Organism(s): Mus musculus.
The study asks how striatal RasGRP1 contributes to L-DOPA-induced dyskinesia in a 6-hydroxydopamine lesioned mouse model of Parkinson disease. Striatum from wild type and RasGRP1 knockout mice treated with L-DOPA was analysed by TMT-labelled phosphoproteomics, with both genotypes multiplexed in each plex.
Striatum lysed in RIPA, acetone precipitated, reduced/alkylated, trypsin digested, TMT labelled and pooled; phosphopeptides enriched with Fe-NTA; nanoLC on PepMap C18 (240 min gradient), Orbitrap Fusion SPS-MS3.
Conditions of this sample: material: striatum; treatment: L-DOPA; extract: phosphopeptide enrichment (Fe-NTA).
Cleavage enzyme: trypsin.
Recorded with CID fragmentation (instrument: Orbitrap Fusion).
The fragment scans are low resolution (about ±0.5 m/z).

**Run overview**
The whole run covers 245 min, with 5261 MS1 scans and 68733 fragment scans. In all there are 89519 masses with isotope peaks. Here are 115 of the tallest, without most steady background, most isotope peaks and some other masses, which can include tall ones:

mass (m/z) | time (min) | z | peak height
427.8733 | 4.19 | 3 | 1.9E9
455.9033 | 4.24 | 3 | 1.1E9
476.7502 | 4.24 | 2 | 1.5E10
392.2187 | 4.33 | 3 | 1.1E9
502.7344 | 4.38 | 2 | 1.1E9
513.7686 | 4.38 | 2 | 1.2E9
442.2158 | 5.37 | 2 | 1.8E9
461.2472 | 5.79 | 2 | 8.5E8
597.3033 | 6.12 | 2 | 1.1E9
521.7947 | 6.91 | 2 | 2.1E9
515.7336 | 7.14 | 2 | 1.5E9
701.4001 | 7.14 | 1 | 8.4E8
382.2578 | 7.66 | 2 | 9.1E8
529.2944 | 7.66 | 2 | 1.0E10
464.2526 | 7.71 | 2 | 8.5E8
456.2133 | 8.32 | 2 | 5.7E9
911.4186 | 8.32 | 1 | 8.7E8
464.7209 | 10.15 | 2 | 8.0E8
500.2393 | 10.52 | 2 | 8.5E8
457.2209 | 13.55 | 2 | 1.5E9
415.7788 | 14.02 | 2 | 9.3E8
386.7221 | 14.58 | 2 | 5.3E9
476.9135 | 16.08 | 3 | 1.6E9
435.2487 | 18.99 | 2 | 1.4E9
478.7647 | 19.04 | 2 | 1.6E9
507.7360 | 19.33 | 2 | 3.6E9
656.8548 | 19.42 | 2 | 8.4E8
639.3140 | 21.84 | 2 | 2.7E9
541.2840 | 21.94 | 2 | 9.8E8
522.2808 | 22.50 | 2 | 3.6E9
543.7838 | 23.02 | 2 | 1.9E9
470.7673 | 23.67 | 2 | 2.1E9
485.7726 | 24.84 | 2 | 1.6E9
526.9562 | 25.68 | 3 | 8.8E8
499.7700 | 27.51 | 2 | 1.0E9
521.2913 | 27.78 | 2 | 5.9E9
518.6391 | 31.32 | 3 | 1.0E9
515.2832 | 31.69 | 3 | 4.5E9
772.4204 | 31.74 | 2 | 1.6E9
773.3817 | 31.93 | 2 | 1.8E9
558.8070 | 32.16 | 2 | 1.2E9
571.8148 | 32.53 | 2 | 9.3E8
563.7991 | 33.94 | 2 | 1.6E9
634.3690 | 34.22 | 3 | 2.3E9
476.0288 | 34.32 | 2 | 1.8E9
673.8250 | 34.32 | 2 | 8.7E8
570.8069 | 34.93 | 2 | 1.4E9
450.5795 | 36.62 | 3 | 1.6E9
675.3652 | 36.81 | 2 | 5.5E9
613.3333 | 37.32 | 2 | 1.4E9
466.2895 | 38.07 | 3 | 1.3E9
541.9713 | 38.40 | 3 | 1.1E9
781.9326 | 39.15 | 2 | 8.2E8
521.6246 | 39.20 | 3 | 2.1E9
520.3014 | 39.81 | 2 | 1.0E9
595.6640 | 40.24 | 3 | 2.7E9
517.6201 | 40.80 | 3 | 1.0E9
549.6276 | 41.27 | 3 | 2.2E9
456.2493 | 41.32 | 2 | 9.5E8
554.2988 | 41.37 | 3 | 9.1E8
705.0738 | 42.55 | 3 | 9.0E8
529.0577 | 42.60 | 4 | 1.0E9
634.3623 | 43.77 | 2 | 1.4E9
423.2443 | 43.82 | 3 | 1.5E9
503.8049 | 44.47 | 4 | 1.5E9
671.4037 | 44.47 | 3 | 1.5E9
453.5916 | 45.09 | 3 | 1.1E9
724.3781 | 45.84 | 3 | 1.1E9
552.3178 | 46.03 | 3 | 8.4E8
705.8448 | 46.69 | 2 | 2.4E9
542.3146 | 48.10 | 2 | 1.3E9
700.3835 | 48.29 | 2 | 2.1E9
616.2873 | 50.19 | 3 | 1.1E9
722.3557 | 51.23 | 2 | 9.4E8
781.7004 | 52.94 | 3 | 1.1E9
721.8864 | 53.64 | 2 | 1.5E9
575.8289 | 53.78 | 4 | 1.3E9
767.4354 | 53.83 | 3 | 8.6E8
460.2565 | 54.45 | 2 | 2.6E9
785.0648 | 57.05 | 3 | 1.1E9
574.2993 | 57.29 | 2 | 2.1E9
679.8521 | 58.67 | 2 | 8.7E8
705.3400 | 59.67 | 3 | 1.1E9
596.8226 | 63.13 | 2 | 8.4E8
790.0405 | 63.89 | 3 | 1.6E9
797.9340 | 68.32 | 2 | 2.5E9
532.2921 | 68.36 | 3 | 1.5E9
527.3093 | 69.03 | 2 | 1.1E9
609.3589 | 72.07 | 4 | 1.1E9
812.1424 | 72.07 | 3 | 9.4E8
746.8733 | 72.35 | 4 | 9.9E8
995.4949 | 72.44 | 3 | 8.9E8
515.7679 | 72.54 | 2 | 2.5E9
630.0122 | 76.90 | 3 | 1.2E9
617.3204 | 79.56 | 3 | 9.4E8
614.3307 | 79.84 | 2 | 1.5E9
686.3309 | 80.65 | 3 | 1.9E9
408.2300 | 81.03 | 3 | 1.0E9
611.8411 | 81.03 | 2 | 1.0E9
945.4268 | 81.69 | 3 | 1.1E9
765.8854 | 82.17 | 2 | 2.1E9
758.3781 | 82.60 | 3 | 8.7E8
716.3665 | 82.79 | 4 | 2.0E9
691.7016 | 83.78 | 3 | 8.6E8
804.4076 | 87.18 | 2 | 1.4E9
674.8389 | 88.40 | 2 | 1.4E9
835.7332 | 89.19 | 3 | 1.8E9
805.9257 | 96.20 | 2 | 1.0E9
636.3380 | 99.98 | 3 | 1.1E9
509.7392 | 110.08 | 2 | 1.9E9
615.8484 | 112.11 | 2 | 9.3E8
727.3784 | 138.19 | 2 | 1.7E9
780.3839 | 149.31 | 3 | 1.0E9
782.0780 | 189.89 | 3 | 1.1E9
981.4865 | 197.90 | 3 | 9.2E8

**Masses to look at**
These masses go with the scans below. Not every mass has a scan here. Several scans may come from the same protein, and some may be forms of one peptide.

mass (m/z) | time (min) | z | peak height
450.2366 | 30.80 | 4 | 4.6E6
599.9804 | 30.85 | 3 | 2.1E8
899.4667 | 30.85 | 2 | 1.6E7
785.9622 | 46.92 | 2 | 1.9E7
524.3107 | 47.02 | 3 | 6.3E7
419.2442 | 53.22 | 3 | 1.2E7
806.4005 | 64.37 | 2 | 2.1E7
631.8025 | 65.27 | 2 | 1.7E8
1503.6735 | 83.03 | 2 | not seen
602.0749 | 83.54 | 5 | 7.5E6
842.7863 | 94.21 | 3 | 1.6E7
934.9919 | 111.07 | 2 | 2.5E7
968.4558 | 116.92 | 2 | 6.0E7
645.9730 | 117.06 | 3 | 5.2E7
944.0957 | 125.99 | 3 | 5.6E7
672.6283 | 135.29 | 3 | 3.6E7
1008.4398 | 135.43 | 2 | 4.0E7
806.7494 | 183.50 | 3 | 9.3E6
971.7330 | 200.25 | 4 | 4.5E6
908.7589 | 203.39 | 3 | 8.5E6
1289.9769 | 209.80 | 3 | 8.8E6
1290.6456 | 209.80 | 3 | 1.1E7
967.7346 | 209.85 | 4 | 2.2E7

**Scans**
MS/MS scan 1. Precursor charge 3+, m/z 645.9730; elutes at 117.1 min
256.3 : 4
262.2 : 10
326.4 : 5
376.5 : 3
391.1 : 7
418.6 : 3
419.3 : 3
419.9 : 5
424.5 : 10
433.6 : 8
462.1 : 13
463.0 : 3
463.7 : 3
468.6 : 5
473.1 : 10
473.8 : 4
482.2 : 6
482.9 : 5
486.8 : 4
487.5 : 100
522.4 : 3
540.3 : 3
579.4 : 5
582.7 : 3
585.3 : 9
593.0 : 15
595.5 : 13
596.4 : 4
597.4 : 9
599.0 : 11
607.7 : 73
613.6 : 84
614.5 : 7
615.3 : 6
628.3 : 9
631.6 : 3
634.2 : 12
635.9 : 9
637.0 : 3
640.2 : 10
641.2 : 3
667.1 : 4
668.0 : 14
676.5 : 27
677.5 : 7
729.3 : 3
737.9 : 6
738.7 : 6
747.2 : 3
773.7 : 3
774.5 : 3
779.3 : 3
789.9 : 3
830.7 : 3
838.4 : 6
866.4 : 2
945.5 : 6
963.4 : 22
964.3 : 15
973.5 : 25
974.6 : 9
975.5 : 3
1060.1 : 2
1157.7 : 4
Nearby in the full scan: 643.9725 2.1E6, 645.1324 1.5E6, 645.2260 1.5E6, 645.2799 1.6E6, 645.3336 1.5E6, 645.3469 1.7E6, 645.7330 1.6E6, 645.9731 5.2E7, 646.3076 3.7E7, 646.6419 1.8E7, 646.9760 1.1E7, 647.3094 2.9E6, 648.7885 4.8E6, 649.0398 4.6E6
Sequences that fit:
1) [+229.1629]-STS[+79.9663]PPPSPEVWAESR, 0.85
2) [+229.1629]-S[+79.9663]TSPPPSPEVWAESR, 0.05
3) [+229.1629]-ST[+79.9663]SPPPSPEVWAESR, 0.05
Same sequence; the site is what is uncertain.
Protein: Dematin (Dmtn, Q9WV69)
Ions assigned for the leading candidate:
262.2 y2
391.1 y3
462.1 y4
463.0 y4 iso1
487.5 y8 2+
579.4 y10 2+
585.3 b3
595.5 b9 2+
613.6 precursor-H3PO4 3+
635.9 b10-H2O 2+
640.2 precursor-H2O 3+
676.5 y12 2+
737.9 b11 2+
779.3 b5
963.4 b7
964.3 b7 iso1
973.5 y8
974.6 y8 iso1
1157.7 y10

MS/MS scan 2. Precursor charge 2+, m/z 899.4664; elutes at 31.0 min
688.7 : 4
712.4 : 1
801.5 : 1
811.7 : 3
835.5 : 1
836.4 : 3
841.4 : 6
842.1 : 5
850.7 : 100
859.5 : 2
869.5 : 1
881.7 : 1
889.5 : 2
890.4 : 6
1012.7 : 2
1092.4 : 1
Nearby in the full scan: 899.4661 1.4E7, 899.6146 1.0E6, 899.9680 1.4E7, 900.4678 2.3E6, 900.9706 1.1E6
Sequences that fit:
1) [+229.1629]-QRES[+79.9663]VGGSPQSK[+229.1629], 0.55
2) [+229.1629]-QRESVGGS[+79.9663]PQSK[+229.1629], 0.35
Same sequence; the site is what is uncertain.
Protein: Dematin (Dmtn, Q9WV69)
Ions assigned for the leading candidate:
712.4 b4-H3PO4
811.7 b5-H3PO4
850.7 precursor-H3PO4 2+
890.4 precursor-H2O 2+

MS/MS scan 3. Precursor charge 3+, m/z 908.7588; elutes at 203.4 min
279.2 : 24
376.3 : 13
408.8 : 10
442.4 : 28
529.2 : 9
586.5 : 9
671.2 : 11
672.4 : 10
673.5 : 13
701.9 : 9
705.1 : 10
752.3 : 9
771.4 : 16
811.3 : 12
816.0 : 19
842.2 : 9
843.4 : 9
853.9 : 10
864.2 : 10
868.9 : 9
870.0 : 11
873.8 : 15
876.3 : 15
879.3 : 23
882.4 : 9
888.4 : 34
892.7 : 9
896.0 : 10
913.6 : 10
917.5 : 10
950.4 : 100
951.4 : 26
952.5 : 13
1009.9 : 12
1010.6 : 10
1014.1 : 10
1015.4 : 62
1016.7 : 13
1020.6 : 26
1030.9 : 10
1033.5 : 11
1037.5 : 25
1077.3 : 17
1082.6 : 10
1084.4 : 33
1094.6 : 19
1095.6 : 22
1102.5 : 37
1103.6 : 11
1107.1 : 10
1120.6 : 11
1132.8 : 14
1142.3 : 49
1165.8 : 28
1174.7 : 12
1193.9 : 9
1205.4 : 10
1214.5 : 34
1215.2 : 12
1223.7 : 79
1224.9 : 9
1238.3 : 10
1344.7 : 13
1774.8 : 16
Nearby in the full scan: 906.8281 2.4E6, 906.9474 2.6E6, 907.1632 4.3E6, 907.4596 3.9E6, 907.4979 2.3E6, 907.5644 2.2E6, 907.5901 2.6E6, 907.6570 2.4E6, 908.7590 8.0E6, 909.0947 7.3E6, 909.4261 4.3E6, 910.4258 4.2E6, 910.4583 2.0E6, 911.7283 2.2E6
Sequences that fit:
1) [+229.1629]-LQS[+79.9663]TEFSPSGSEAGSPGLQIYPY, 0.75
2) [+229.1629]-LQST[+79.9663]EFSPSGSEAGSPGLQIYPY, 0.10
3) [+229.1629]-LQSTEFS[+79.9663]PSGSEAGSPGLQIYPY, 0.05
Same sequence; the site is what is uncertain.
Protein: a variant or close relative of Dematin (Dmtn, Q9WV69)
Ions assigned for the leading candidate:
279.2 y2
442.4 y3
771.4 b12-H2O 2+
816.0 b13 2+
876.3 precursor-H3PO4 3+
917.5 b6-H3PO4
950.4 y8
951.4 y8 iso1
1015.4 b6
1037.5 y9
1084.4 b7-H2O
1094.6 y10
1102.5 b7
1103.6 b7 iso1
1142.3 b20 2+
1165.8 y11
1174.7 b21-H3PO4 2+
1214.5 b21-H2O 2+
1223.7 b21 2+
1774.8 b15

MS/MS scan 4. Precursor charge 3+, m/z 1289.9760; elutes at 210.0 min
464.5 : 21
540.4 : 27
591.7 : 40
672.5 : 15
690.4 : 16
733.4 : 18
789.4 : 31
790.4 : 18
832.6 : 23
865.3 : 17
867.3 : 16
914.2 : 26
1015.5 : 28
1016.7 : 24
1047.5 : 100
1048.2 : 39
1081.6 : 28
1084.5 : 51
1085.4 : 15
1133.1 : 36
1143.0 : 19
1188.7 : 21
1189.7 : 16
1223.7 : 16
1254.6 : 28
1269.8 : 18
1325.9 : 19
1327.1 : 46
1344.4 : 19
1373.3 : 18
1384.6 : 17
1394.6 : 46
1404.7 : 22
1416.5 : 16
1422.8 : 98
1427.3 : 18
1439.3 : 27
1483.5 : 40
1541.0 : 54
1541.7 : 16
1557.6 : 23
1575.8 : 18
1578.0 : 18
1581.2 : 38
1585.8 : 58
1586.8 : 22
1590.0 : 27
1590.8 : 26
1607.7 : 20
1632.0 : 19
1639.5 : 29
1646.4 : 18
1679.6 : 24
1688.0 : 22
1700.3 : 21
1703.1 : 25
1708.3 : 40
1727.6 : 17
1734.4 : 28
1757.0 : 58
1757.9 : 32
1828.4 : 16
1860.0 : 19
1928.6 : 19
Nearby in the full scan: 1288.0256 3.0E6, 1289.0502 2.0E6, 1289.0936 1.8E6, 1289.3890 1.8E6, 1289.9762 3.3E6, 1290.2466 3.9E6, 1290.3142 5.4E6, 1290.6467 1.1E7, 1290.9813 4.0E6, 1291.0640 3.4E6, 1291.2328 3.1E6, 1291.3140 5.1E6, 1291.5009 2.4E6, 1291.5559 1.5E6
Sequences that fit:
1) [+229.1629]-LQS[+79.9663]TEFSPSGSEAGSPGLQIYPYEMLVVTNK[+229.1629], 0.50
2) [+229.1629]-LQST[+79.9663]EFSPSGSEAGSPGLQIYPYEMLVVTNK[+229.1629], 0.20
3) [+229.1629]-LQSTEFS[+79.9663]PSGSEAGSPGLQIYPYEMLVVTNK[+229.1629], 0.10
4) [+229.1629]-LQSTEFSPSGSEAGS[+79.9663]PGLQIYPYEMLVVTNK[+229.1629], 0.05
Same sequence; the site is what is uncertain.
Protein: a variant or close relative of Dematin (Dmtn, Q9WV69)
Ions assigned for the leading candidate:
540.4 b3-H3PO4
672.5 b10 2+ or y4-H2O
690.4 y4
789.4 y5
790.4 y5 iso1
914.2 y13 2+
1015.5 b6
1047.5 y16 2+
1084.5 b7-H2O
1085.4 b7-H2O iso1
1133.1 b20-H2O 2+
1223.7 b21 2+
1422.8 y10
1427.3 y25 2+
1483.5 b25 2+
1541.0 b27-H3PO4 2+
1541.7 b12-H2O
1585.8 y11
1586.8 y11 iso1
1590.0 b27 2+
1639.5 b28 2+

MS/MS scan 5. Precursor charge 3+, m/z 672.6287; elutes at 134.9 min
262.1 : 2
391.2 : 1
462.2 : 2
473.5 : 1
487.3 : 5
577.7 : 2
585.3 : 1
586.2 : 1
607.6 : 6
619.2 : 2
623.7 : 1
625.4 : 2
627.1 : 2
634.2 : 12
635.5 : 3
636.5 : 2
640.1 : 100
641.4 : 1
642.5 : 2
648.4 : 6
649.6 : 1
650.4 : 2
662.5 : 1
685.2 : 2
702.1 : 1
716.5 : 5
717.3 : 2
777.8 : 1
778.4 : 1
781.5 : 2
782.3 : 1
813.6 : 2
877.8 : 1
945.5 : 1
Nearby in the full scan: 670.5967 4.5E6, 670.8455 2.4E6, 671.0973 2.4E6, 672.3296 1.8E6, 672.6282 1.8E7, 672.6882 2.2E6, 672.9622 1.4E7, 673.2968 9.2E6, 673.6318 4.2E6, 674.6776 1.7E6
Sequences that fit:
1) [+229.1629]-STS[+79.9663]PPPS[+79.9663]PEVWAESR, 0.70
2) [+229.1629]-S[+79.9663]TSPPPS[+79.9663]PEVWAESR, 0.20
3) [+229.1629]-ST[+79.9663]SPPPS[+79.9663]PEVWAESR, 0.10
Same sequence; the site is what is uncertain.
Protein: Dematin (Dmtn, Q9WV69)
Ions assigned for the leading candidate:
462.2 y4
640.1 precursor-H3PO4 3+
648.4 y5
649.6 y5 iso1
716.5 y12 2+

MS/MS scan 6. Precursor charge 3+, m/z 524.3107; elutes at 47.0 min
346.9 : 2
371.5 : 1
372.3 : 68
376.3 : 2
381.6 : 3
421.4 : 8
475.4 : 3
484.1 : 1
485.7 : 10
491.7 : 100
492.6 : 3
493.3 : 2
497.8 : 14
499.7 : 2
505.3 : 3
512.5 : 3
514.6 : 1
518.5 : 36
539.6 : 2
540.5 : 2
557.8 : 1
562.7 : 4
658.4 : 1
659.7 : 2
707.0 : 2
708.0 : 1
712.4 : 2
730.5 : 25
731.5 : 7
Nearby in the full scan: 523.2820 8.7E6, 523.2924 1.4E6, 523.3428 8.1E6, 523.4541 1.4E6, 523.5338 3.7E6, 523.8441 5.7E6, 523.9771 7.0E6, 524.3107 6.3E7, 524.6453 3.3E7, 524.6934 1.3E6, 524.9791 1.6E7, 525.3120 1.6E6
Sequences that fit:
1) [+229.1629]-SK[+229.1629]S[+79.9663]PASVK[+229.1629], 0.90
2) [+229.1629]-S[+79.9663]K[+229.1629]SPASVK[+229.1629], 0.05
Same sequence; the site is what is uncertain.
Protein: Isoform 3 of Serine/threonine-protein kinase DCLK2 (Dclk2, Q6PGN3-3) (or a close relative)
Ions assigned for the leading candidate:
372.3 b3-H3PO4 2+
475.4 y2
491.7 precursor-H3PO4 3+
505.3 b5 2+
518.5 precursor-H2O 3+
712.4 y5-H2O
730.5 y5
731.5 y5 iso1

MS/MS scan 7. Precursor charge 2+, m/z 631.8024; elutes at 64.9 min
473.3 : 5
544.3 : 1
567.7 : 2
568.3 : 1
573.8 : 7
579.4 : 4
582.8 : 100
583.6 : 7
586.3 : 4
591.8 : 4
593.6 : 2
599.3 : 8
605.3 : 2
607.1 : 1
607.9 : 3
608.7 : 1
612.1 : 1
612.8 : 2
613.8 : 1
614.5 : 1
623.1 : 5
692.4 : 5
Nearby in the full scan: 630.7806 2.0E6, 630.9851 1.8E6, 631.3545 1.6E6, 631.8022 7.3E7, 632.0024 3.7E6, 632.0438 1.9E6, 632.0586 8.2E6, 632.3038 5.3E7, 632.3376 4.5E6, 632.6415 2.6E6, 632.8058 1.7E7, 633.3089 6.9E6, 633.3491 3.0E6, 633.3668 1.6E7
Sequences that fit:
1) [+229.1629]-S[+79.9663]SSLPSYGR, 0.60
2) [+229.1629]-SSS[+79.9663]LPSYGR, 0.20
3) [+229.1629]-SS[+79.9663]SLPSYGR, 0.10
Same sequence; the site is what is uncertain.
Protein: Dematin (Dmtn, Q9WV69)
Ions assigned for the leading candidate:
473.3 b3-H3PO4
579.4 y5
582.8 precursor-H3PO4 2+
586.3 b4-H3PO4
692.4 y6

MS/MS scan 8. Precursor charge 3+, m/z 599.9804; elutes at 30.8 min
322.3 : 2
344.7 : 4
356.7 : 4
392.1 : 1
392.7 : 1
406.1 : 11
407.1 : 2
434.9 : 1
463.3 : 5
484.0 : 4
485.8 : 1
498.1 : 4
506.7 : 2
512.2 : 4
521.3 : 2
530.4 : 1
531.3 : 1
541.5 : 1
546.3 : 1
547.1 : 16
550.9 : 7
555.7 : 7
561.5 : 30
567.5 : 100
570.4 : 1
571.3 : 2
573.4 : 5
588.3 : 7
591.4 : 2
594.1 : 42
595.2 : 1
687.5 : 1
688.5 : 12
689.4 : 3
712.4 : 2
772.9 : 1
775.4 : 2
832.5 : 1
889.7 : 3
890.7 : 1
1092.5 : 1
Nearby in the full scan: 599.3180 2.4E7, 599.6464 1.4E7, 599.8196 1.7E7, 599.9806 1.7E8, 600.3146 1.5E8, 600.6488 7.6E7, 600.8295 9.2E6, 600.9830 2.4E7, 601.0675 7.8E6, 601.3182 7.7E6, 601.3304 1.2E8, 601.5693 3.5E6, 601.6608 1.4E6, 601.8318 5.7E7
Sequences that fit:
1) [+229.1629]-QRES[+79.9663]VGGSPQSK[+229.1629], 0.99
Protein: Dematin (Dmtn, Q9WV69)
Ions assigned:
344.7 y4 2+
356.7 b4-H3PO4 2+
406.1 b5-H3PO4 2+ or b4 2+
484.0 b6 2+
512.2 b7 2+
547.1 b8-H2O 2+
567.5 precursor-H3PO4 3+
573.4 y3-H2O
594.1 precursor-H2O 3+
688.5 y4
689.4 y4 iso1
889.7 y7
890.7 y7 iso1

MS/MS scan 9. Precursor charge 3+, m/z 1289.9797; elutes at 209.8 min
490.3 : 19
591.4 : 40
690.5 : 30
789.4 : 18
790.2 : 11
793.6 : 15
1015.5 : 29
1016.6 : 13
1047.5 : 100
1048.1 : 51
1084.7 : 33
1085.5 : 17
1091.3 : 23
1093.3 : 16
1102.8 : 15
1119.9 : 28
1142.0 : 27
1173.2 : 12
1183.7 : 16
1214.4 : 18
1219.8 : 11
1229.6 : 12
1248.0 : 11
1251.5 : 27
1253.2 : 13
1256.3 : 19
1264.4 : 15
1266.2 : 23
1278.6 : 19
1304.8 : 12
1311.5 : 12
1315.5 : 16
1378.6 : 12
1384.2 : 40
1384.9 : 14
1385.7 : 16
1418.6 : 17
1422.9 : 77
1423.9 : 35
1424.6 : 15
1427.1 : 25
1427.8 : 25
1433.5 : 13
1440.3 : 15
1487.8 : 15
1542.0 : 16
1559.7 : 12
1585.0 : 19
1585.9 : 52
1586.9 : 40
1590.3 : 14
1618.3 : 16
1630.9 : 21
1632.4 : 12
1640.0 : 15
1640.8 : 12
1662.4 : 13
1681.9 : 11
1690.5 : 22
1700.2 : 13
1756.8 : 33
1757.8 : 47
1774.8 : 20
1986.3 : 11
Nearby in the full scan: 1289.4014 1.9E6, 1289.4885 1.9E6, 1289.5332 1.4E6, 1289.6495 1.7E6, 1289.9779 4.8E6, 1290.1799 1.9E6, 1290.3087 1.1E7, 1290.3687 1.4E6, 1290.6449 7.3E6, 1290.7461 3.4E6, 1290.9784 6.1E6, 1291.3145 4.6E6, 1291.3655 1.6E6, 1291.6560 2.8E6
Sequences that fit:
1) [+229.1629]-LQS[+79.9663]TEFSPSGSEAGSPGLQIYPYEMLVVTNK[+229.1629], 0.45
2) [+229.1629]-LQST[+79.9663]EFSPSGSEAGSPGLQIYPYEMLVVTNK[+229.1629], 0.25
3) [+229.1629]-LQSTEFS[+79.9663]PSGSEAGSPGLQIYPYEMLVVTNK[+229.1629], 0.15
Same sequence; the site is what is uncertain.
Protein: a variant or close relative of Dematin (Dmtn, Q9WV69)
Ions assigned for the leading candidate:
490.3 y2
591.4 y3
690.5 y4
789.4 y5
793.6 y11 2+
1015.5 b6
1016.6 b6 iso1
1047.5 y16 2+
1091.3 y17 2+
1093.3 b20-H3PO4 2+
1119.9 y18 2+
1142.0 b20 2+
1219.8 y20 2+
1304.8 b23-H3PO4 2+
1384.2 y24 2+
1422.9 y10
1423.9 y10 iso1
1427.1 y25 2+
1559.7 b12
1585.9 y11
1586.9 y11 iso1
1756.8 b15-H2O
1774.8 b15

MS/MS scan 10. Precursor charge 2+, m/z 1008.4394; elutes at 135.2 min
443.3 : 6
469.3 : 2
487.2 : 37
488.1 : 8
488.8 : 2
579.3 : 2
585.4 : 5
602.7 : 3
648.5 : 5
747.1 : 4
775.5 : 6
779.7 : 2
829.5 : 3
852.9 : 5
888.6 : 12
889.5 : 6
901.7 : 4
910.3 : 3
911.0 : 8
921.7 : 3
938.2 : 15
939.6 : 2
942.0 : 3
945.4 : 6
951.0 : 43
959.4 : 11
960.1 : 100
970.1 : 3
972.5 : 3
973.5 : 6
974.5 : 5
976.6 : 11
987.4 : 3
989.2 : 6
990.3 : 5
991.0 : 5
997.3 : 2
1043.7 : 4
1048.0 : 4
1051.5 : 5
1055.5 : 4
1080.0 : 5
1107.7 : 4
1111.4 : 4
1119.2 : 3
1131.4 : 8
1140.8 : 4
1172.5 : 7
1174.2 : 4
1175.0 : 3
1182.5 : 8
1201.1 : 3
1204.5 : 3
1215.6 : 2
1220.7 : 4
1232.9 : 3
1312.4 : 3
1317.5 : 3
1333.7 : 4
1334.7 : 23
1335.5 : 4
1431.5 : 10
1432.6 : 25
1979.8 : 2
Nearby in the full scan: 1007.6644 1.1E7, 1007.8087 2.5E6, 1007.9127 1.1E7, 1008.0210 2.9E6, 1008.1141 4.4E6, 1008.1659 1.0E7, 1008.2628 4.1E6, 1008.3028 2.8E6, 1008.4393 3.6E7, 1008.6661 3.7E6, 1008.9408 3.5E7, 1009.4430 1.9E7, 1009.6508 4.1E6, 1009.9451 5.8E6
Sequences that fit:
1) [+229.1629]-STS[+79.9663]PPPS[+79.9663]PEVWAESR, 0.65
2) [+229.1629]-S[+79.9663]TSPPPS[+79.9663]PEVWAESR, 0.20
3) [+229.1629]-ST[+79.9663]SPPPS[+79.9663]PEVWAESR, 0.10
Same sequence; the site is what is uncertain.
Protein: Dematin (Dmtn, Q9WV69)
Ions assigned for the leading candidate:
487.2 b3-H3PO4 or y8 2+
585.4 b3
648.5 y5
945.4 b7-H3PO4
959.4 precursor-H3PO4 2+
973.5 y8
1317.5 y11-NH3
1333.7 y12-H3PO4
1334.7 y11
1335.5 y11 iso1
1431.5 y12

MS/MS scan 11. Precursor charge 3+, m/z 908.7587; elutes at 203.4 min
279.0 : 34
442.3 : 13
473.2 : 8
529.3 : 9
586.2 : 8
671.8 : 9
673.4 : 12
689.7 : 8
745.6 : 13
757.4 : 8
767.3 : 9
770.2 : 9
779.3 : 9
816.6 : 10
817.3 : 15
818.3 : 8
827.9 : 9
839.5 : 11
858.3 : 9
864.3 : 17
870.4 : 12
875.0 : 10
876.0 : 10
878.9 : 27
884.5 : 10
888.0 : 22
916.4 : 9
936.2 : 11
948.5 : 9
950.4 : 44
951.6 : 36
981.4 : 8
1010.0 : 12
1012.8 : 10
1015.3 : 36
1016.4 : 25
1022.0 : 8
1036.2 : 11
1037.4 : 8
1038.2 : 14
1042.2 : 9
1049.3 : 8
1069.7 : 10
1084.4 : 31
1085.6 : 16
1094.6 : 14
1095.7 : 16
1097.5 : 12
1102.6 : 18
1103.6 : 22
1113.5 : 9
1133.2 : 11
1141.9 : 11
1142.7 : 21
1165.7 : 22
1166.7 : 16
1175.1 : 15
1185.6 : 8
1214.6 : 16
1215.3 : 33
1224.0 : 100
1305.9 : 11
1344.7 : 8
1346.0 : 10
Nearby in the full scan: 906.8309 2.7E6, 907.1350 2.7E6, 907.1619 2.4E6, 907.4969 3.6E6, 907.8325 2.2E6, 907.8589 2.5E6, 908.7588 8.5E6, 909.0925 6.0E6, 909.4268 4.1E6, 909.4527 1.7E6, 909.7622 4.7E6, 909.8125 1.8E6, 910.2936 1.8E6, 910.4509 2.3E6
Sequences that fit:
1) [+229.1629]-LQS[+79.9663]TEFSPSGSEAGSPGLQIYPY, 0.60
2) [+229.1629]-LQSTEFS[+79.9663]PSGSEAGSPGLQIYPY, 0.20
3) [+229.1629]-LQST[+79.9663]EFSPSGSEAGSPGLQIYPY, 0.10
Same sequence; the site is what is uncertain.
Protein: a variant or close relative of Dematin (Dmtn, Q9WV69)
Ions assigned for the leading candidate:
279.0 y2
442.3 y3
779.3 y6-NH3
878.9 b15-H2O 2+
950.4 y8
1015.3 b6
1016.4 b6 iso1
1084.4 b7-H2O
1085.6 b19 2+
1094.6 y10
1102.6 b7
1133.2 b20-H2O 2+
1141.9 b20 2+
1165.7 y11
1166.7 y11 iso1
1214.6 b21-H2O 2+
1224.0 b21 2+

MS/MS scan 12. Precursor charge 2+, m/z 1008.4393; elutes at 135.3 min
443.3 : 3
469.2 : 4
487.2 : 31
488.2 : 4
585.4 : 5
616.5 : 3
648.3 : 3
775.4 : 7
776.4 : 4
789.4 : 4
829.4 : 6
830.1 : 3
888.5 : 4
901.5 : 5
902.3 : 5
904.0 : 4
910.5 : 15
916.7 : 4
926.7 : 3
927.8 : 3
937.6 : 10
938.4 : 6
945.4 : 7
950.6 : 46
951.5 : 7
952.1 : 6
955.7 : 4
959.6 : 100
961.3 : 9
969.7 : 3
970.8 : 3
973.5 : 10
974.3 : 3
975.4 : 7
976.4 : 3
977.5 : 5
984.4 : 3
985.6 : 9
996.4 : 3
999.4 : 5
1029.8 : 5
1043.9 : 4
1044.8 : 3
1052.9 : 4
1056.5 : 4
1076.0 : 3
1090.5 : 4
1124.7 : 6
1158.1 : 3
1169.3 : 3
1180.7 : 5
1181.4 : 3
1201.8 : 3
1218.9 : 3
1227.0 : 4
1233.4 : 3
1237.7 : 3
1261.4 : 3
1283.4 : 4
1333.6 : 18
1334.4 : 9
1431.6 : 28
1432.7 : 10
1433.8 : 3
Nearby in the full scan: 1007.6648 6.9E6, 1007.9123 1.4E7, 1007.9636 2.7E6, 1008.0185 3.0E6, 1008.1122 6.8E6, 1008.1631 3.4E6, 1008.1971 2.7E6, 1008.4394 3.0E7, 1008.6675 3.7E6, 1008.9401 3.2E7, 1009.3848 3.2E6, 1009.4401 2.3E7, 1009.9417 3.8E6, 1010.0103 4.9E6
Sequences that fit:
1) [+229.1629]-STS[+79.9663]PPPS[+79.9663]PEVWAESR, 0.60
2) [+229.1629]-S[+79.9663]TSPPPS[+79.9663]PEVWAESR, 0.20
Same sequence; the site is what is uncertain.
Protein: Dematin (Dmtn, Q9WV69)
Ions assigned for the leading candidate:
487.2 b3-H3PO4 or y8 2+
585.4 b3
648.3 y5
945.4 b7-H3PO4
959.6 precursor-H3PO4 2+
973.5 y8
974.3 y8 iso1
1333.6 y12-H3PO4
1431.6 y12
1432.7 y12 iso1

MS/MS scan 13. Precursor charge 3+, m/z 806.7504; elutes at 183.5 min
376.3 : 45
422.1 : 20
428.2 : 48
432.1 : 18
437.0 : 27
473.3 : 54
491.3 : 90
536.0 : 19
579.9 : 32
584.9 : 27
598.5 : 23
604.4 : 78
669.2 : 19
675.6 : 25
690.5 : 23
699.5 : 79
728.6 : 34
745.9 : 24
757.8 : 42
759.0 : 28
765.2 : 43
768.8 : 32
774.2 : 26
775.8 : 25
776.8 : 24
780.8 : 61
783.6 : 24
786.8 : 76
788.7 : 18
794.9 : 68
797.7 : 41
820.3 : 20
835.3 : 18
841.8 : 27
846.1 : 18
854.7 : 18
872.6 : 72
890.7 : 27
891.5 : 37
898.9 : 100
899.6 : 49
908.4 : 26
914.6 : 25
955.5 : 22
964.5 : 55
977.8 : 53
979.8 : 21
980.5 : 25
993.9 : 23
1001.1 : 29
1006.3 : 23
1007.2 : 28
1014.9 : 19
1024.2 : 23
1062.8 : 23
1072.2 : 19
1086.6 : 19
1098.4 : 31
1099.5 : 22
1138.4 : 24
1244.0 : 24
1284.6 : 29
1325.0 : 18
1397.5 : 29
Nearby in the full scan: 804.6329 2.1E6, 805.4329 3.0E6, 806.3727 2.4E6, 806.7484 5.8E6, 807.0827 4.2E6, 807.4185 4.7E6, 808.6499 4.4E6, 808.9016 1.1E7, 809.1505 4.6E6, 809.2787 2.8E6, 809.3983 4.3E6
Sequences that fit:
1) [+229.1629]-QNS[+79.9663]TTTGVSVIMNTALDK[+229.1629], 0.40
2) [+229.1629]-QNST[+79.9663]TTGVSVIMNTALDK[+229.1629], 0.20
3) [+229.1629]-QNSTTT[+79.9663]GVSVIMNTALDK[+229.1629], 0.15
4) [+229.1629]-QNSTT[+79.9663]TGVSVIMNTALDK[+229.1629], 0.15
Same sequence; the site is what is uncertain.
Protein: Isoform 3 of Serine/threonine-protein kinase DCLK2 (Dclk2, Q6PGN3-3) (or a close relative)
Ions assigned for the leading candidate:
376.3 y1
491.3 y2
604.4 y3
690.5 b11-H2O 2+
699.5 b11 2+
765.2 b12 2+
774.2 precursor-H3PO4 3+
872.6 b14 2+
890.7 y15 2+
955.5 b16-H2O 2+
964.5 b16 2+
1098.4 b8
1099.5 b8 iso1
1284.6 b10

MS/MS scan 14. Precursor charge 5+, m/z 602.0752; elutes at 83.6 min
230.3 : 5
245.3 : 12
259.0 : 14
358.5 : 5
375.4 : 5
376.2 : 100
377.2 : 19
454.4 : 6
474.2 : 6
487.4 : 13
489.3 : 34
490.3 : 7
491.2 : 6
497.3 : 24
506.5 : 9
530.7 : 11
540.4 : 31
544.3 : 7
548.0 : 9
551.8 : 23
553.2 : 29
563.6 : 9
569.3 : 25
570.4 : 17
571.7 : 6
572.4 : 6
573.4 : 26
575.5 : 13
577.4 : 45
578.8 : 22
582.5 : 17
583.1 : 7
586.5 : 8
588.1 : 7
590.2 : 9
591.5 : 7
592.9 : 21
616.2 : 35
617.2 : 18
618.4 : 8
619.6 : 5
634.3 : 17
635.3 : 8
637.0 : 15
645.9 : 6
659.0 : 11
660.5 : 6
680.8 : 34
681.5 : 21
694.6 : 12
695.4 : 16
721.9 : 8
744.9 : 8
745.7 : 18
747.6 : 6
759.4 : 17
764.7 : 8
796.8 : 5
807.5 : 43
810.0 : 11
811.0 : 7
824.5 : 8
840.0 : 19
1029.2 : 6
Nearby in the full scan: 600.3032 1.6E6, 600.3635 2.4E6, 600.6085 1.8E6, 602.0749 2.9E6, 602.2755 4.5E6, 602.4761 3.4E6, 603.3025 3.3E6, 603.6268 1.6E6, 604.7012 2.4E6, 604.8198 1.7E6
Sequences that fit:
1) [+229.1629]-K[+229.1629]GAEEEEEEEDDDS[+79.9663]EEEIK[+229.1629], 0.99
Protein: Dematin (Dmtn, Q9WV69)
Ions assigned:
245.3 y2 2+
376.2 y1
377.2 y1 iso1
487.4 b5 2+
489.3 y2
490.3 y2 iso1
551.8 b6 2+
582.5 precursor-H3PO4 5+
616.2 b7 2+ or a2
645.9 y9-H3PO4 2+
680.8 b8 2+
694.6 y9 2+
745.7 b9 2+
747.6 y4
759.4 y10 2+
810.0 b10 2+

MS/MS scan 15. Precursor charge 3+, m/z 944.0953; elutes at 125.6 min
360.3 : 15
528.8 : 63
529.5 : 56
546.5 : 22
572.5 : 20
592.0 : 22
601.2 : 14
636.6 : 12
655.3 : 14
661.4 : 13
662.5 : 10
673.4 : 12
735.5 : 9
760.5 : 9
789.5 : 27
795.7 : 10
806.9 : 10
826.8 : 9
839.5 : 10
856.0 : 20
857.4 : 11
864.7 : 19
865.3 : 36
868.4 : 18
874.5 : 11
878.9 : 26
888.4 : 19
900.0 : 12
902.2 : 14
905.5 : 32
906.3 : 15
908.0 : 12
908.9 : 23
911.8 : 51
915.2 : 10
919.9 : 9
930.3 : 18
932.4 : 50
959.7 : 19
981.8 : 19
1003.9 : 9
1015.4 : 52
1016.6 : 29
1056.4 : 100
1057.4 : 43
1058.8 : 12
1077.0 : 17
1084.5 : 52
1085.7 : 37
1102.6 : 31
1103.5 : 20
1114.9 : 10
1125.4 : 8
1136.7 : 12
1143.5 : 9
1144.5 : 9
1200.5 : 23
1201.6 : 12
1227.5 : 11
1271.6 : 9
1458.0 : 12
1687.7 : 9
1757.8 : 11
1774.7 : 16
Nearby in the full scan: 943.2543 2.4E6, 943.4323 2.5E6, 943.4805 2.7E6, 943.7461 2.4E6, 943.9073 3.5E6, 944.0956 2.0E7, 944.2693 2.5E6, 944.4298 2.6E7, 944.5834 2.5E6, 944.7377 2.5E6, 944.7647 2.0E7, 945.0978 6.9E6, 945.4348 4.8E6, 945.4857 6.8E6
Sequences that fit:
1) [+229.1629]-LQST[+79.9663]EFSPSGSEAGSPGLQN[+0.9840]GEGQR, 0.25
Protein: Dematin (Dmtn, Q9WV69), if the peptide is right
Ions assigned:
360.3 y3
528.8 y10 2+
546.5 y5
572.5 y11 2+
601.2 y12 2+
636.6 y13 2+
661.4 y6
735.5 y15-H2O 2+
789.5 y7
795.7 b14-H3PO4 2+
806.9 b13-H2O 2+
856.0 y18-H2O 2+
865.3 y18 2+
868.4 b5
878.9 b15-H2O 2+
911.8 precursor-H3PO4 3+
959.7 y9
1015.4 b6
1056.4 y10
1057.4 y10 iso1
1084.5 b7-H2O
1102.6 b7
1103.5 b7 iso1
1143.5 y11
1200.5 y12
1201.6 y12 iso1
1271.6 y13
1687.7 b14
1774.7 b15

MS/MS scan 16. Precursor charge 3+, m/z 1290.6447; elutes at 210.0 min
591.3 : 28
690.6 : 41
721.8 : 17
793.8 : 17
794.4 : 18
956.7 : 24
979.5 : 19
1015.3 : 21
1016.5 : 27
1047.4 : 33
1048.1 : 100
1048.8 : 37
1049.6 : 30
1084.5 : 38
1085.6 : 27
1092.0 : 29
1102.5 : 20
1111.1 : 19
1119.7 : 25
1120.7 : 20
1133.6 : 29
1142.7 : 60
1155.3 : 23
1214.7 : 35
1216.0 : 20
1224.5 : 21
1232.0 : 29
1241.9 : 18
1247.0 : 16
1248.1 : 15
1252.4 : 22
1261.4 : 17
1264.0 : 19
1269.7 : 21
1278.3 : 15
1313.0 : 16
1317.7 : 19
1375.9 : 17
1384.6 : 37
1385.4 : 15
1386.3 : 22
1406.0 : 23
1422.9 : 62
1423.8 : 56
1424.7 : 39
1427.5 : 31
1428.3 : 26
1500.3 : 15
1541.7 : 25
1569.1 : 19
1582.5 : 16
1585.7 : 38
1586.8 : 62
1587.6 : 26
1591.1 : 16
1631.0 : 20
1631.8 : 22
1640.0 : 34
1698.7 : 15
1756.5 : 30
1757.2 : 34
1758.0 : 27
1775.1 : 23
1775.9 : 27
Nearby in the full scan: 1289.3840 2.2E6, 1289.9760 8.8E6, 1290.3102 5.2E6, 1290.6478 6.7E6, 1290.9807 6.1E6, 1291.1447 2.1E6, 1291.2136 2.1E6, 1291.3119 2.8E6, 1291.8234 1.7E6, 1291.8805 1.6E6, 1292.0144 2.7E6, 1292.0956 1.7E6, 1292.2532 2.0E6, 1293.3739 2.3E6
Sequences that fit:
1) [+229.1629]-LQS[+79.9663]TEFSPSGSEAGSPGLQIYPYEMLVVTNK[+229.1629] selected as M+2, 0.40
2) [+229.1629]-LQSTEFS[+79.9663]PSGSEAGSPGLQIYPYEMLVVTNK[+229.1629] selected as M+2, 0.20
3) [+229.1629]-LQST[+79.9663]EFSPSGSEAGSPGLQIYPYEMLVVTNK[+229.1629] selected as M+2, 0.20
Same sequence; the site is what is uncertain.
Protein: a variant or close relative of Dematin (Dmtn, Q9WV69), if the peptide is right
Ions assigned for the leading candidate:
591.3 y3
690.6 y4
1015.3 b6
1047.4 y16 2+
1084.5 b7-H2O
1102.5 b7
1119.7 y18 2+
1155.3 y19 2+
1214.7 b21-H2O 2+
1269.7 b9-NH3
1422.9 y10
1423.8 y10 iso1
1427.5 y25 2+
1541.7 b12-H2O
1585.7 y11

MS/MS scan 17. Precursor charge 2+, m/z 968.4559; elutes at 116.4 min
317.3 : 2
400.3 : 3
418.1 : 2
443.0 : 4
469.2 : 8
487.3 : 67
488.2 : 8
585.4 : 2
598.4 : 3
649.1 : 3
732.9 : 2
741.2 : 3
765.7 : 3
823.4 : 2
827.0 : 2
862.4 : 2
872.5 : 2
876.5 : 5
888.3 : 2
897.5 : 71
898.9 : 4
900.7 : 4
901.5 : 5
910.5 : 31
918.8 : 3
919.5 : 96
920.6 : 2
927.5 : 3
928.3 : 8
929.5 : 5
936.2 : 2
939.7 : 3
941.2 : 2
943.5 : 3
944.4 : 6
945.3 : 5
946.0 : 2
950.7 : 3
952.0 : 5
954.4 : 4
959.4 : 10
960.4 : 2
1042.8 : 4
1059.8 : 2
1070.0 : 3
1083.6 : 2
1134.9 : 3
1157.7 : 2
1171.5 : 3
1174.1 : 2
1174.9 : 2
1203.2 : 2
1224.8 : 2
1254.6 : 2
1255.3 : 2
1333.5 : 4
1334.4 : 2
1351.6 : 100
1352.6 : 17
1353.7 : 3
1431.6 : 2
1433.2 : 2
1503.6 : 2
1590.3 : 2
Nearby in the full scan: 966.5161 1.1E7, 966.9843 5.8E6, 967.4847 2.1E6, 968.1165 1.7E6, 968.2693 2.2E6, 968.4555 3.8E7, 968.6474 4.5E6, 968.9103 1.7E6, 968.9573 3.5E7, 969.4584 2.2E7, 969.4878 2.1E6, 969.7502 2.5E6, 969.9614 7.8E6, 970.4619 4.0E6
Sequences that fit:
1) [+229.1629]-STS[+79.9663]PPPSPEVWAESR, 0.90
Protein: Dematin (Dmtn, Q9WV69)
Ions assigned:
400.3 b2-H2O
487.3 b3-H3PO4 or y8 2+
919.5 precursor-H3PO4 2+
959.4 precursor-H2O 2+
1171.5 b9-H2O
1333.5 y12-H2O
1334.4 y12-H2O iso1
1351.6 y12
1352.6 y12 iso1

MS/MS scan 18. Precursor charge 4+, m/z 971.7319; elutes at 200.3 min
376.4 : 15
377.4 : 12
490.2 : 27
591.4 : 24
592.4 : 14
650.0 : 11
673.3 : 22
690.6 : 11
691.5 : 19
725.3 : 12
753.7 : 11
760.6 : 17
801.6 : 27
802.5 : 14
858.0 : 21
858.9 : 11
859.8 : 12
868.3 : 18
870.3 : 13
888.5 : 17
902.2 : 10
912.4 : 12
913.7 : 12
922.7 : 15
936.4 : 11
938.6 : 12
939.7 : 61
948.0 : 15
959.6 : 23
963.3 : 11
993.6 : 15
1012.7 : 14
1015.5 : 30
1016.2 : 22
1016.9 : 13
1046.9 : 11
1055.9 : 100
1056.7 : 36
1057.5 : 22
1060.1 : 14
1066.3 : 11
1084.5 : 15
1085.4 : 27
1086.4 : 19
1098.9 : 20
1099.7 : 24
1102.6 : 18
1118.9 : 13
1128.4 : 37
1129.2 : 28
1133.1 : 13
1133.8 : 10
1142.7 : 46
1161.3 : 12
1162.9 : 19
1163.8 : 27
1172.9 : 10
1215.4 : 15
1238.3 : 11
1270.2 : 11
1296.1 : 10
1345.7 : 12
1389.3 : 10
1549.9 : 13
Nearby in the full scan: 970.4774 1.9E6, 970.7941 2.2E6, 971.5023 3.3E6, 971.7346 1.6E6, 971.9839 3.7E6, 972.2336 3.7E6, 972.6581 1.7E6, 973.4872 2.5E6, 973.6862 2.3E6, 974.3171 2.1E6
Sequences that fit:
1) [+229.1629]-LQS[+79.9663]TEFSPSGSEAGSPGLQIYPYEM[+15.9949]LVVTNK[+229.1629], 0.50
2) [+229.1629]-LQST[+79.9663]EFSPSGSEAGSPGLQIYPYEM[+15.9949]LVVTNK[+229.1629], 0.25
3) [+229.1629]-LQSTEFS[+79.9663]PSGSEAGSPGLQIYPYEM[+15.9949]LVVTNK[+229.1629], 0.10
Same sequence; the site is what is uncertain.
Protein: a variant or close relative of Dematin (Dmtn, Q9WV69)
Ions assigned for the leading candidate:
376.4 y1
490.2 y2
591.4 y3
690.6 y4
801.6 y11 2+
858.0 y12 2+
868.3 b5
936.4 b16 2+
1012.7 b18-H2O 2+
1015.5 b6
1055.9 y16 2+
1084.5 b7-H2O
1085.4 b7-NH3 or b19 2+
1102.6 b7
1133.1 b20-H2O 2+

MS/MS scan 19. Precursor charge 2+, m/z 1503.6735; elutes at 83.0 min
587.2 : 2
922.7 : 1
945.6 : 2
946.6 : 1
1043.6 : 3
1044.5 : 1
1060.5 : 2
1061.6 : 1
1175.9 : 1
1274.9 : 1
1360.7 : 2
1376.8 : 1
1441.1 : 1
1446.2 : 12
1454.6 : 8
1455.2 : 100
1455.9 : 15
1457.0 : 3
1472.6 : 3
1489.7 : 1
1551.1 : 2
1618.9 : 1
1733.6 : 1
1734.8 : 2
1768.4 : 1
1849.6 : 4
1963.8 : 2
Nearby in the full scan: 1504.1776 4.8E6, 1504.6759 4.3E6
Sequences that fit:
1) [+229.1629]-K[+229.1629]GAEEEEEEEDDDS[+79.9663]EEEIK[+229.1629], 0.90
Protein: Dematin (Dmtn, Q9WV69)
Ions assigned:
1043.6 y6
1044.5 y6 iso1
1060.5 y7-H3PO4
1360.7 b8
1454.6 precursor-H3PO4 2+
1472.6 b9-NH3
1489.7 b9
1963.8 b13

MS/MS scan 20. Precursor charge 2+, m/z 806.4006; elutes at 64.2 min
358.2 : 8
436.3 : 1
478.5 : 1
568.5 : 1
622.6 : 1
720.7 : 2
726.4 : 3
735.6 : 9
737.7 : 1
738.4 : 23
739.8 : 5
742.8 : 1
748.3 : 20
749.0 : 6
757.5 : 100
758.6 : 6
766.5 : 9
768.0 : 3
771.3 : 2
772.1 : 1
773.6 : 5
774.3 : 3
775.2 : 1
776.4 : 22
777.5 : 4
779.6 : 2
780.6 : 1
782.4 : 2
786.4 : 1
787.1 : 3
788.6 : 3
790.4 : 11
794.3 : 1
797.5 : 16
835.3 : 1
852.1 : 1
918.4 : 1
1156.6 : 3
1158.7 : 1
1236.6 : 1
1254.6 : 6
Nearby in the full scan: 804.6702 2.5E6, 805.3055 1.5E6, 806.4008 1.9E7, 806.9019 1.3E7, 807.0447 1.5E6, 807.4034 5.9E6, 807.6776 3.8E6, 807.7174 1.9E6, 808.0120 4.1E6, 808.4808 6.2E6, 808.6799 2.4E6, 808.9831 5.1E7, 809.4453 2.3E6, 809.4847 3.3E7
Sequences that fit:
1) [+229.1629]-QPLTS[+79.9663]PGSVSSSR, 0.80
2) [+229.1629]-QPLT[+79.9663]SPGSVSSSR, 0.20
Same sequence; the site is what is uncertain.
Protein: Dematin (Dmtn, Q9WV69)
Ions assigned for the leading candidate:
358.2 b1
436.3 y4
738.4 b5-H3PO4
757.5 precursor-H3PO4 2+
776.4 y8
777.5 y8 iso1
797.5 precursor-H2O 2+
1156.6 y12-H3PO4
1254.6 y12

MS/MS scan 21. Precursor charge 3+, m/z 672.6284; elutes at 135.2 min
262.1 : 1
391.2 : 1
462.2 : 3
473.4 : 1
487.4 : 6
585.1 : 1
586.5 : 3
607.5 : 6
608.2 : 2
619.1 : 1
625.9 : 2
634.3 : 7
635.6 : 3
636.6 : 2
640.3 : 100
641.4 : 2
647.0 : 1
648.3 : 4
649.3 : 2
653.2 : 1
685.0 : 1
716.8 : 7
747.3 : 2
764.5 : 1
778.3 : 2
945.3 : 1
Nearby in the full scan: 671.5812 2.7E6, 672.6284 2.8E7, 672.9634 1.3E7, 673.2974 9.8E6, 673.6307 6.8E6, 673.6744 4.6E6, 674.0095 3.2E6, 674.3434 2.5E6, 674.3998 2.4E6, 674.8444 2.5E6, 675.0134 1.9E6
Sequences that fit:
1) [+229.1629]-STS[+79.9663]PPPS[+79.9663]PEVWAESR, 0.65
2) [+229.1629]-S[+79.9663]TSPPPS[+79.9663]PEVWAESR, 0.20
3) [+229.1629]-ST[+79.9663]SPPPS[+79.9663]PEVWAESR, 0.10
Same sequence; the site is what is uncertain.
Protein: Dematin (Dmtn, Q9WV69)
Ions assigned for the leading candidate:
462.2 y4
586.5 b9-H3PO4 2+
640.3 precursor-H3PO4 3+
648.3 y5
649.3 y5 iso1
716.8 y12 2+
945.3 b7-H3PO4

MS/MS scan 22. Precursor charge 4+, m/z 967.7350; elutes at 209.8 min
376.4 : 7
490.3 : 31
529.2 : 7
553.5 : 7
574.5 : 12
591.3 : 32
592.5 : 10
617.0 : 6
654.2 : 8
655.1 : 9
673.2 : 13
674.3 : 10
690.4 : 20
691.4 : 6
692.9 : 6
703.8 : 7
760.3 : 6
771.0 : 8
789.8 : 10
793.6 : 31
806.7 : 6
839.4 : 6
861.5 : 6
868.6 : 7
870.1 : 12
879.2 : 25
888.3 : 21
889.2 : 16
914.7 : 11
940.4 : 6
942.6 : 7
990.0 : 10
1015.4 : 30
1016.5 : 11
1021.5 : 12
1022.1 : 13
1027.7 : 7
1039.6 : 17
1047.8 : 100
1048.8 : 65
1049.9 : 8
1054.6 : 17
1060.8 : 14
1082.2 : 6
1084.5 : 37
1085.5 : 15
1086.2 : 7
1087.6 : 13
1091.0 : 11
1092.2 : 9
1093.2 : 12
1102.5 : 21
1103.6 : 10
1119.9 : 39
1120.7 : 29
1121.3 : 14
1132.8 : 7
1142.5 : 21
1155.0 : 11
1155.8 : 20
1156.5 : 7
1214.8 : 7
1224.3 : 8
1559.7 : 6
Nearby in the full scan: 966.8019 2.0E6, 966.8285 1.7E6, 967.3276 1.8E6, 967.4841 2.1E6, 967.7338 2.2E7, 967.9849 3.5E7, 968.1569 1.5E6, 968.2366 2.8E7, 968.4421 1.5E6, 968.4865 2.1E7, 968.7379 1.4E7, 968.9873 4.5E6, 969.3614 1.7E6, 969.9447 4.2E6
Sequences that fit:
1) [+229.1629]-LQS[+79.9663]TEFSPSGSEAGSPGLQIYPYEMLVVTNK[+229.1629], 0.45
2) [+229.1629]-LQST[+79.9663]EFSPSGSEAGSPGLQIYPYEMLVVTNK[+229.1629], 0.20
3) [+229.1629]-LQSTEFS[+79.9663]PSGSEAGSPGLQIYPYEMLVVTNK[+229.1629], 0.15
Same sequence; the site is what is uncertain.
Protein: a variant or close relative of Dematin (Dmtn, Q9WV69), if the peptide is right
Ions assigned for the leading candidate:
376.4 y1
490.3 y2
591.3 y3
690.4 y4
691.4 y4 iso1
793.6 y11 2+
839.4 b15-H3PO4 2+
888.3 b15 2+
990.0 y15-H2O 2+
1015.4 b6
1016.5 b6 iso1
1021.5 b18 2+
1047.8 y16 2+
1082.2 y17-H2O 2+
1084.5 b7-H2O
1091.0 y17 2+
1093.2 b20-H3PO4 2+
1102.5 b7
1103.6 b7 iso1
1119.9 y18 2+
1142.5 b20 2+
1155.0 y19 2+
1559.7 b12

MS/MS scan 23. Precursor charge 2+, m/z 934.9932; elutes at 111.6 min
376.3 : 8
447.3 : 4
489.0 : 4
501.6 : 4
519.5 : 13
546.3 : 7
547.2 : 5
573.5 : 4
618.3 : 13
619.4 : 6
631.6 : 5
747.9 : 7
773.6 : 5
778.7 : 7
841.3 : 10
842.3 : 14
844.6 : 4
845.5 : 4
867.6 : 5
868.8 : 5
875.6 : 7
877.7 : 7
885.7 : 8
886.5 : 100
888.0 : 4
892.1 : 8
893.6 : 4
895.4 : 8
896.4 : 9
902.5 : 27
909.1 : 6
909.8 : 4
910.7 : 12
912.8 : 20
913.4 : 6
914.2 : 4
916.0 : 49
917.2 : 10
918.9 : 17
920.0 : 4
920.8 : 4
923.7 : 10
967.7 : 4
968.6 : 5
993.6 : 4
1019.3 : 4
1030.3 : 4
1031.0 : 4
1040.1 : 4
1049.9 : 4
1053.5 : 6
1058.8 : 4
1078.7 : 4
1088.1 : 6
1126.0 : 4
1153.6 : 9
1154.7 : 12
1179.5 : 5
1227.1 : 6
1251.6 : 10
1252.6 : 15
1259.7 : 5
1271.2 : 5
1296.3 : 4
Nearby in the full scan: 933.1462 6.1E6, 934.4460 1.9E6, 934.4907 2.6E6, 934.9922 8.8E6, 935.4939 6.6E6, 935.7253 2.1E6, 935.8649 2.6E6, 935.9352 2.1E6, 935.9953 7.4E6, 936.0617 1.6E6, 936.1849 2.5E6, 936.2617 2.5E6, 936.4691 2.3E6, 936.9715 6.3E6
Sequences that fit:
1) [+229.1629]-DSSVPGSPSS[+79.9663]IVAK[+229.1629], 0.50
2) [+229.1629]-DSSVPGSPS[+79.9663]SIVAK[+229.1629], 0.45
Same sequence; the site is what is uncertain.
Protein: Dematin (Dmtn, Q9WV69)
Ions assigned for the leading candidate:
376.3 y1
447.3 y2
519.5 b3
546.3 y3
618.3 b4
619.4 b4 iso1
841.3 b7-H2O
895.4 y6-H2O
896.4 y6-NH3
912.8 y7-H3PO4
913.4 y6
914.2 y6 iso1
1153.6 y10-H3PO4
1154.7 y9
1251.6 y10
1252.6 y11-H3PO4

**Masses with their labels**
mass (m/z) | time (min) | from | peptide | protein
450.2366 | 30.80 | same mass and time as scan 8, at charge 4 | [+229.1629]-QRES[+79.9663]VGGSPQSK[+229.1629] | Dmtn
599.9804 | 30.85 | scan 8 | [+229.1629]-QRES[+79.9663]VGGSPQSK[+229.1629] | Dmtn
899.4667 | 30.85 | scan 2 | [+229.1629]-QRES[+79.9663]VGGSPQSK[+229.1629] (site uncertain) | Dmtn
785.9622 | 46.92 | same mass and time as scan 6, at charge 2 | [+229.1629]-SK[+229.1629]S[+79.9663]PASVK[+229.1629] (site uncertain) | Dclk2 (or a close relative)
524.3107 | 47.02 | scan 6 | [+229.1629]-SK[+229.1629]S[+79.9663]PASVK[+229.1629] (site uncertain) | Dclk2 (or a close relative)
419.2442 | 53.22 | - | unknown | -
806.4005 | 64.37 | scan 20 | [+229.1629]-QPLTS[+79.9663]PGSVSSSR (site uncertain) | Dmtn
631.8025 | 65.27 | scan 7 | [+229.1629]-S[+79.9663]SSLPSYGR (site uncertain) | Dmtn
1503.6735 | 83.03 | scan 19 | [+229.1629]-K[+229.1629]GAEEEEEEEDDDS[+79.9663]EEEIK[+229.1629] | Dmtn
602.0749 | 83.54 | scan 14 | [+229.1629]-K[+229.1629]GAEEEEEEEDDDS[+79.9663]EEEIK[+229.1629] | Dmtn
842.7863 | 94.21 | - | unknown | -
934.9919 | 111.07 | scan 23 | [+229.1629]-DSSVPGSPSS[+79.9663]IVAK[+229.1629] (site uncertain) | Dmtn
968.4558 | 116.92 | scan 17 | [+229.1629]-STS[+79.9663]PPPSPEVWAESR | Dmtn
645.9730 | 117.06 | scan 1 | [+229.1629]-STS[+79.9663]PPPSPEVWAESR (site uncertain) | Dmtn
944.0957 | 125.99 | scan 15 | [+229.1629]-LQST[+79.9663]EFSPSGSEAGSPGLQN[+0.9840]GEGQR (only a guess) | Dmtn, if the peptide is right
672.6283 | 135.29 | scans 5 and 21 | [+229.1629]-STS[+79.9663]PPPS[+79.9663]PEVWAESR (site uncertain) | Dmtn
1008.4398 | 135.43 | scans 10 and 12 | [+229.1629]-STS[+79.9663]PPPS[+79.9663]PEVWAESR (site uncertain) | Dmtn
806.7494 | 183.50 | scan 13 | [+229.1629]-QNS[+79.9663]TTTGVSVIMNTALDK[+229.1629] (site uncertain) | Dclk2 (or a close relative)
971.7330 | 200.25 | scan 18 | [+229.1629]-LQS[+79.9663]TEFSPSGSEAGSPGLQIYPYEM[+15.9949]LVVTNK[+229.1629] (site uncertain) | a variant or close relative of Dmtn
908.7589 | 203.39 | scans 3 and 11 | [+229.1629]-LQS[+79.9663]TEFSPSGSEAGSPGLQIYPY (site uncertain) | a variant or close relative of Dmtn
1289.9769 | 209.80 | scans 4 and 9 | [+229.1629]-LQS[+79.9663]TEFSPSGSEAGSPGLQIYPYEMLVVTNK[+229.1629] (site uncertain) | a variant or close relative of Dmtn
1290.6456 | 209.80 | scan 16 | [+229.1629]-LQS[+79.9663]TEFSPSGSEAGSPGLQIYPYEMLVVTNK[+229.1629] selected as M+2 (only a guess) | a variant or close relative of Dmtn, if the peptide is right
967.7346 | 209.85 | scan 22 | [+229.1629]-LQS[+79.9663]TEFSPSGSEAGSPGLQIYPYEMLVVTNK[+229.1629] (only a guess) | a variant or close relative of Dmtn, if the peptide is right

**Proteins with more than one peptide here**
- Scans 1, 2, 3, 4, 5, 7, 8, 9, 10, 11, 12, 14, 17, 18, 19, 20, 21 and 23: 8 peptides of Dematin (Dmtn, Q9WV69) or of its close relatives. Scans 15, 16 and 22 may belong here too.
- Scans 6 and 13: 2 peptides of Isoform 3 of Serine/threonine-protein kinase DCLK2 (Dclk2, Q6PGN3-3). These scans cover residues 314-321 and 694-711 of its 771 residues. Each could also come from a close relative.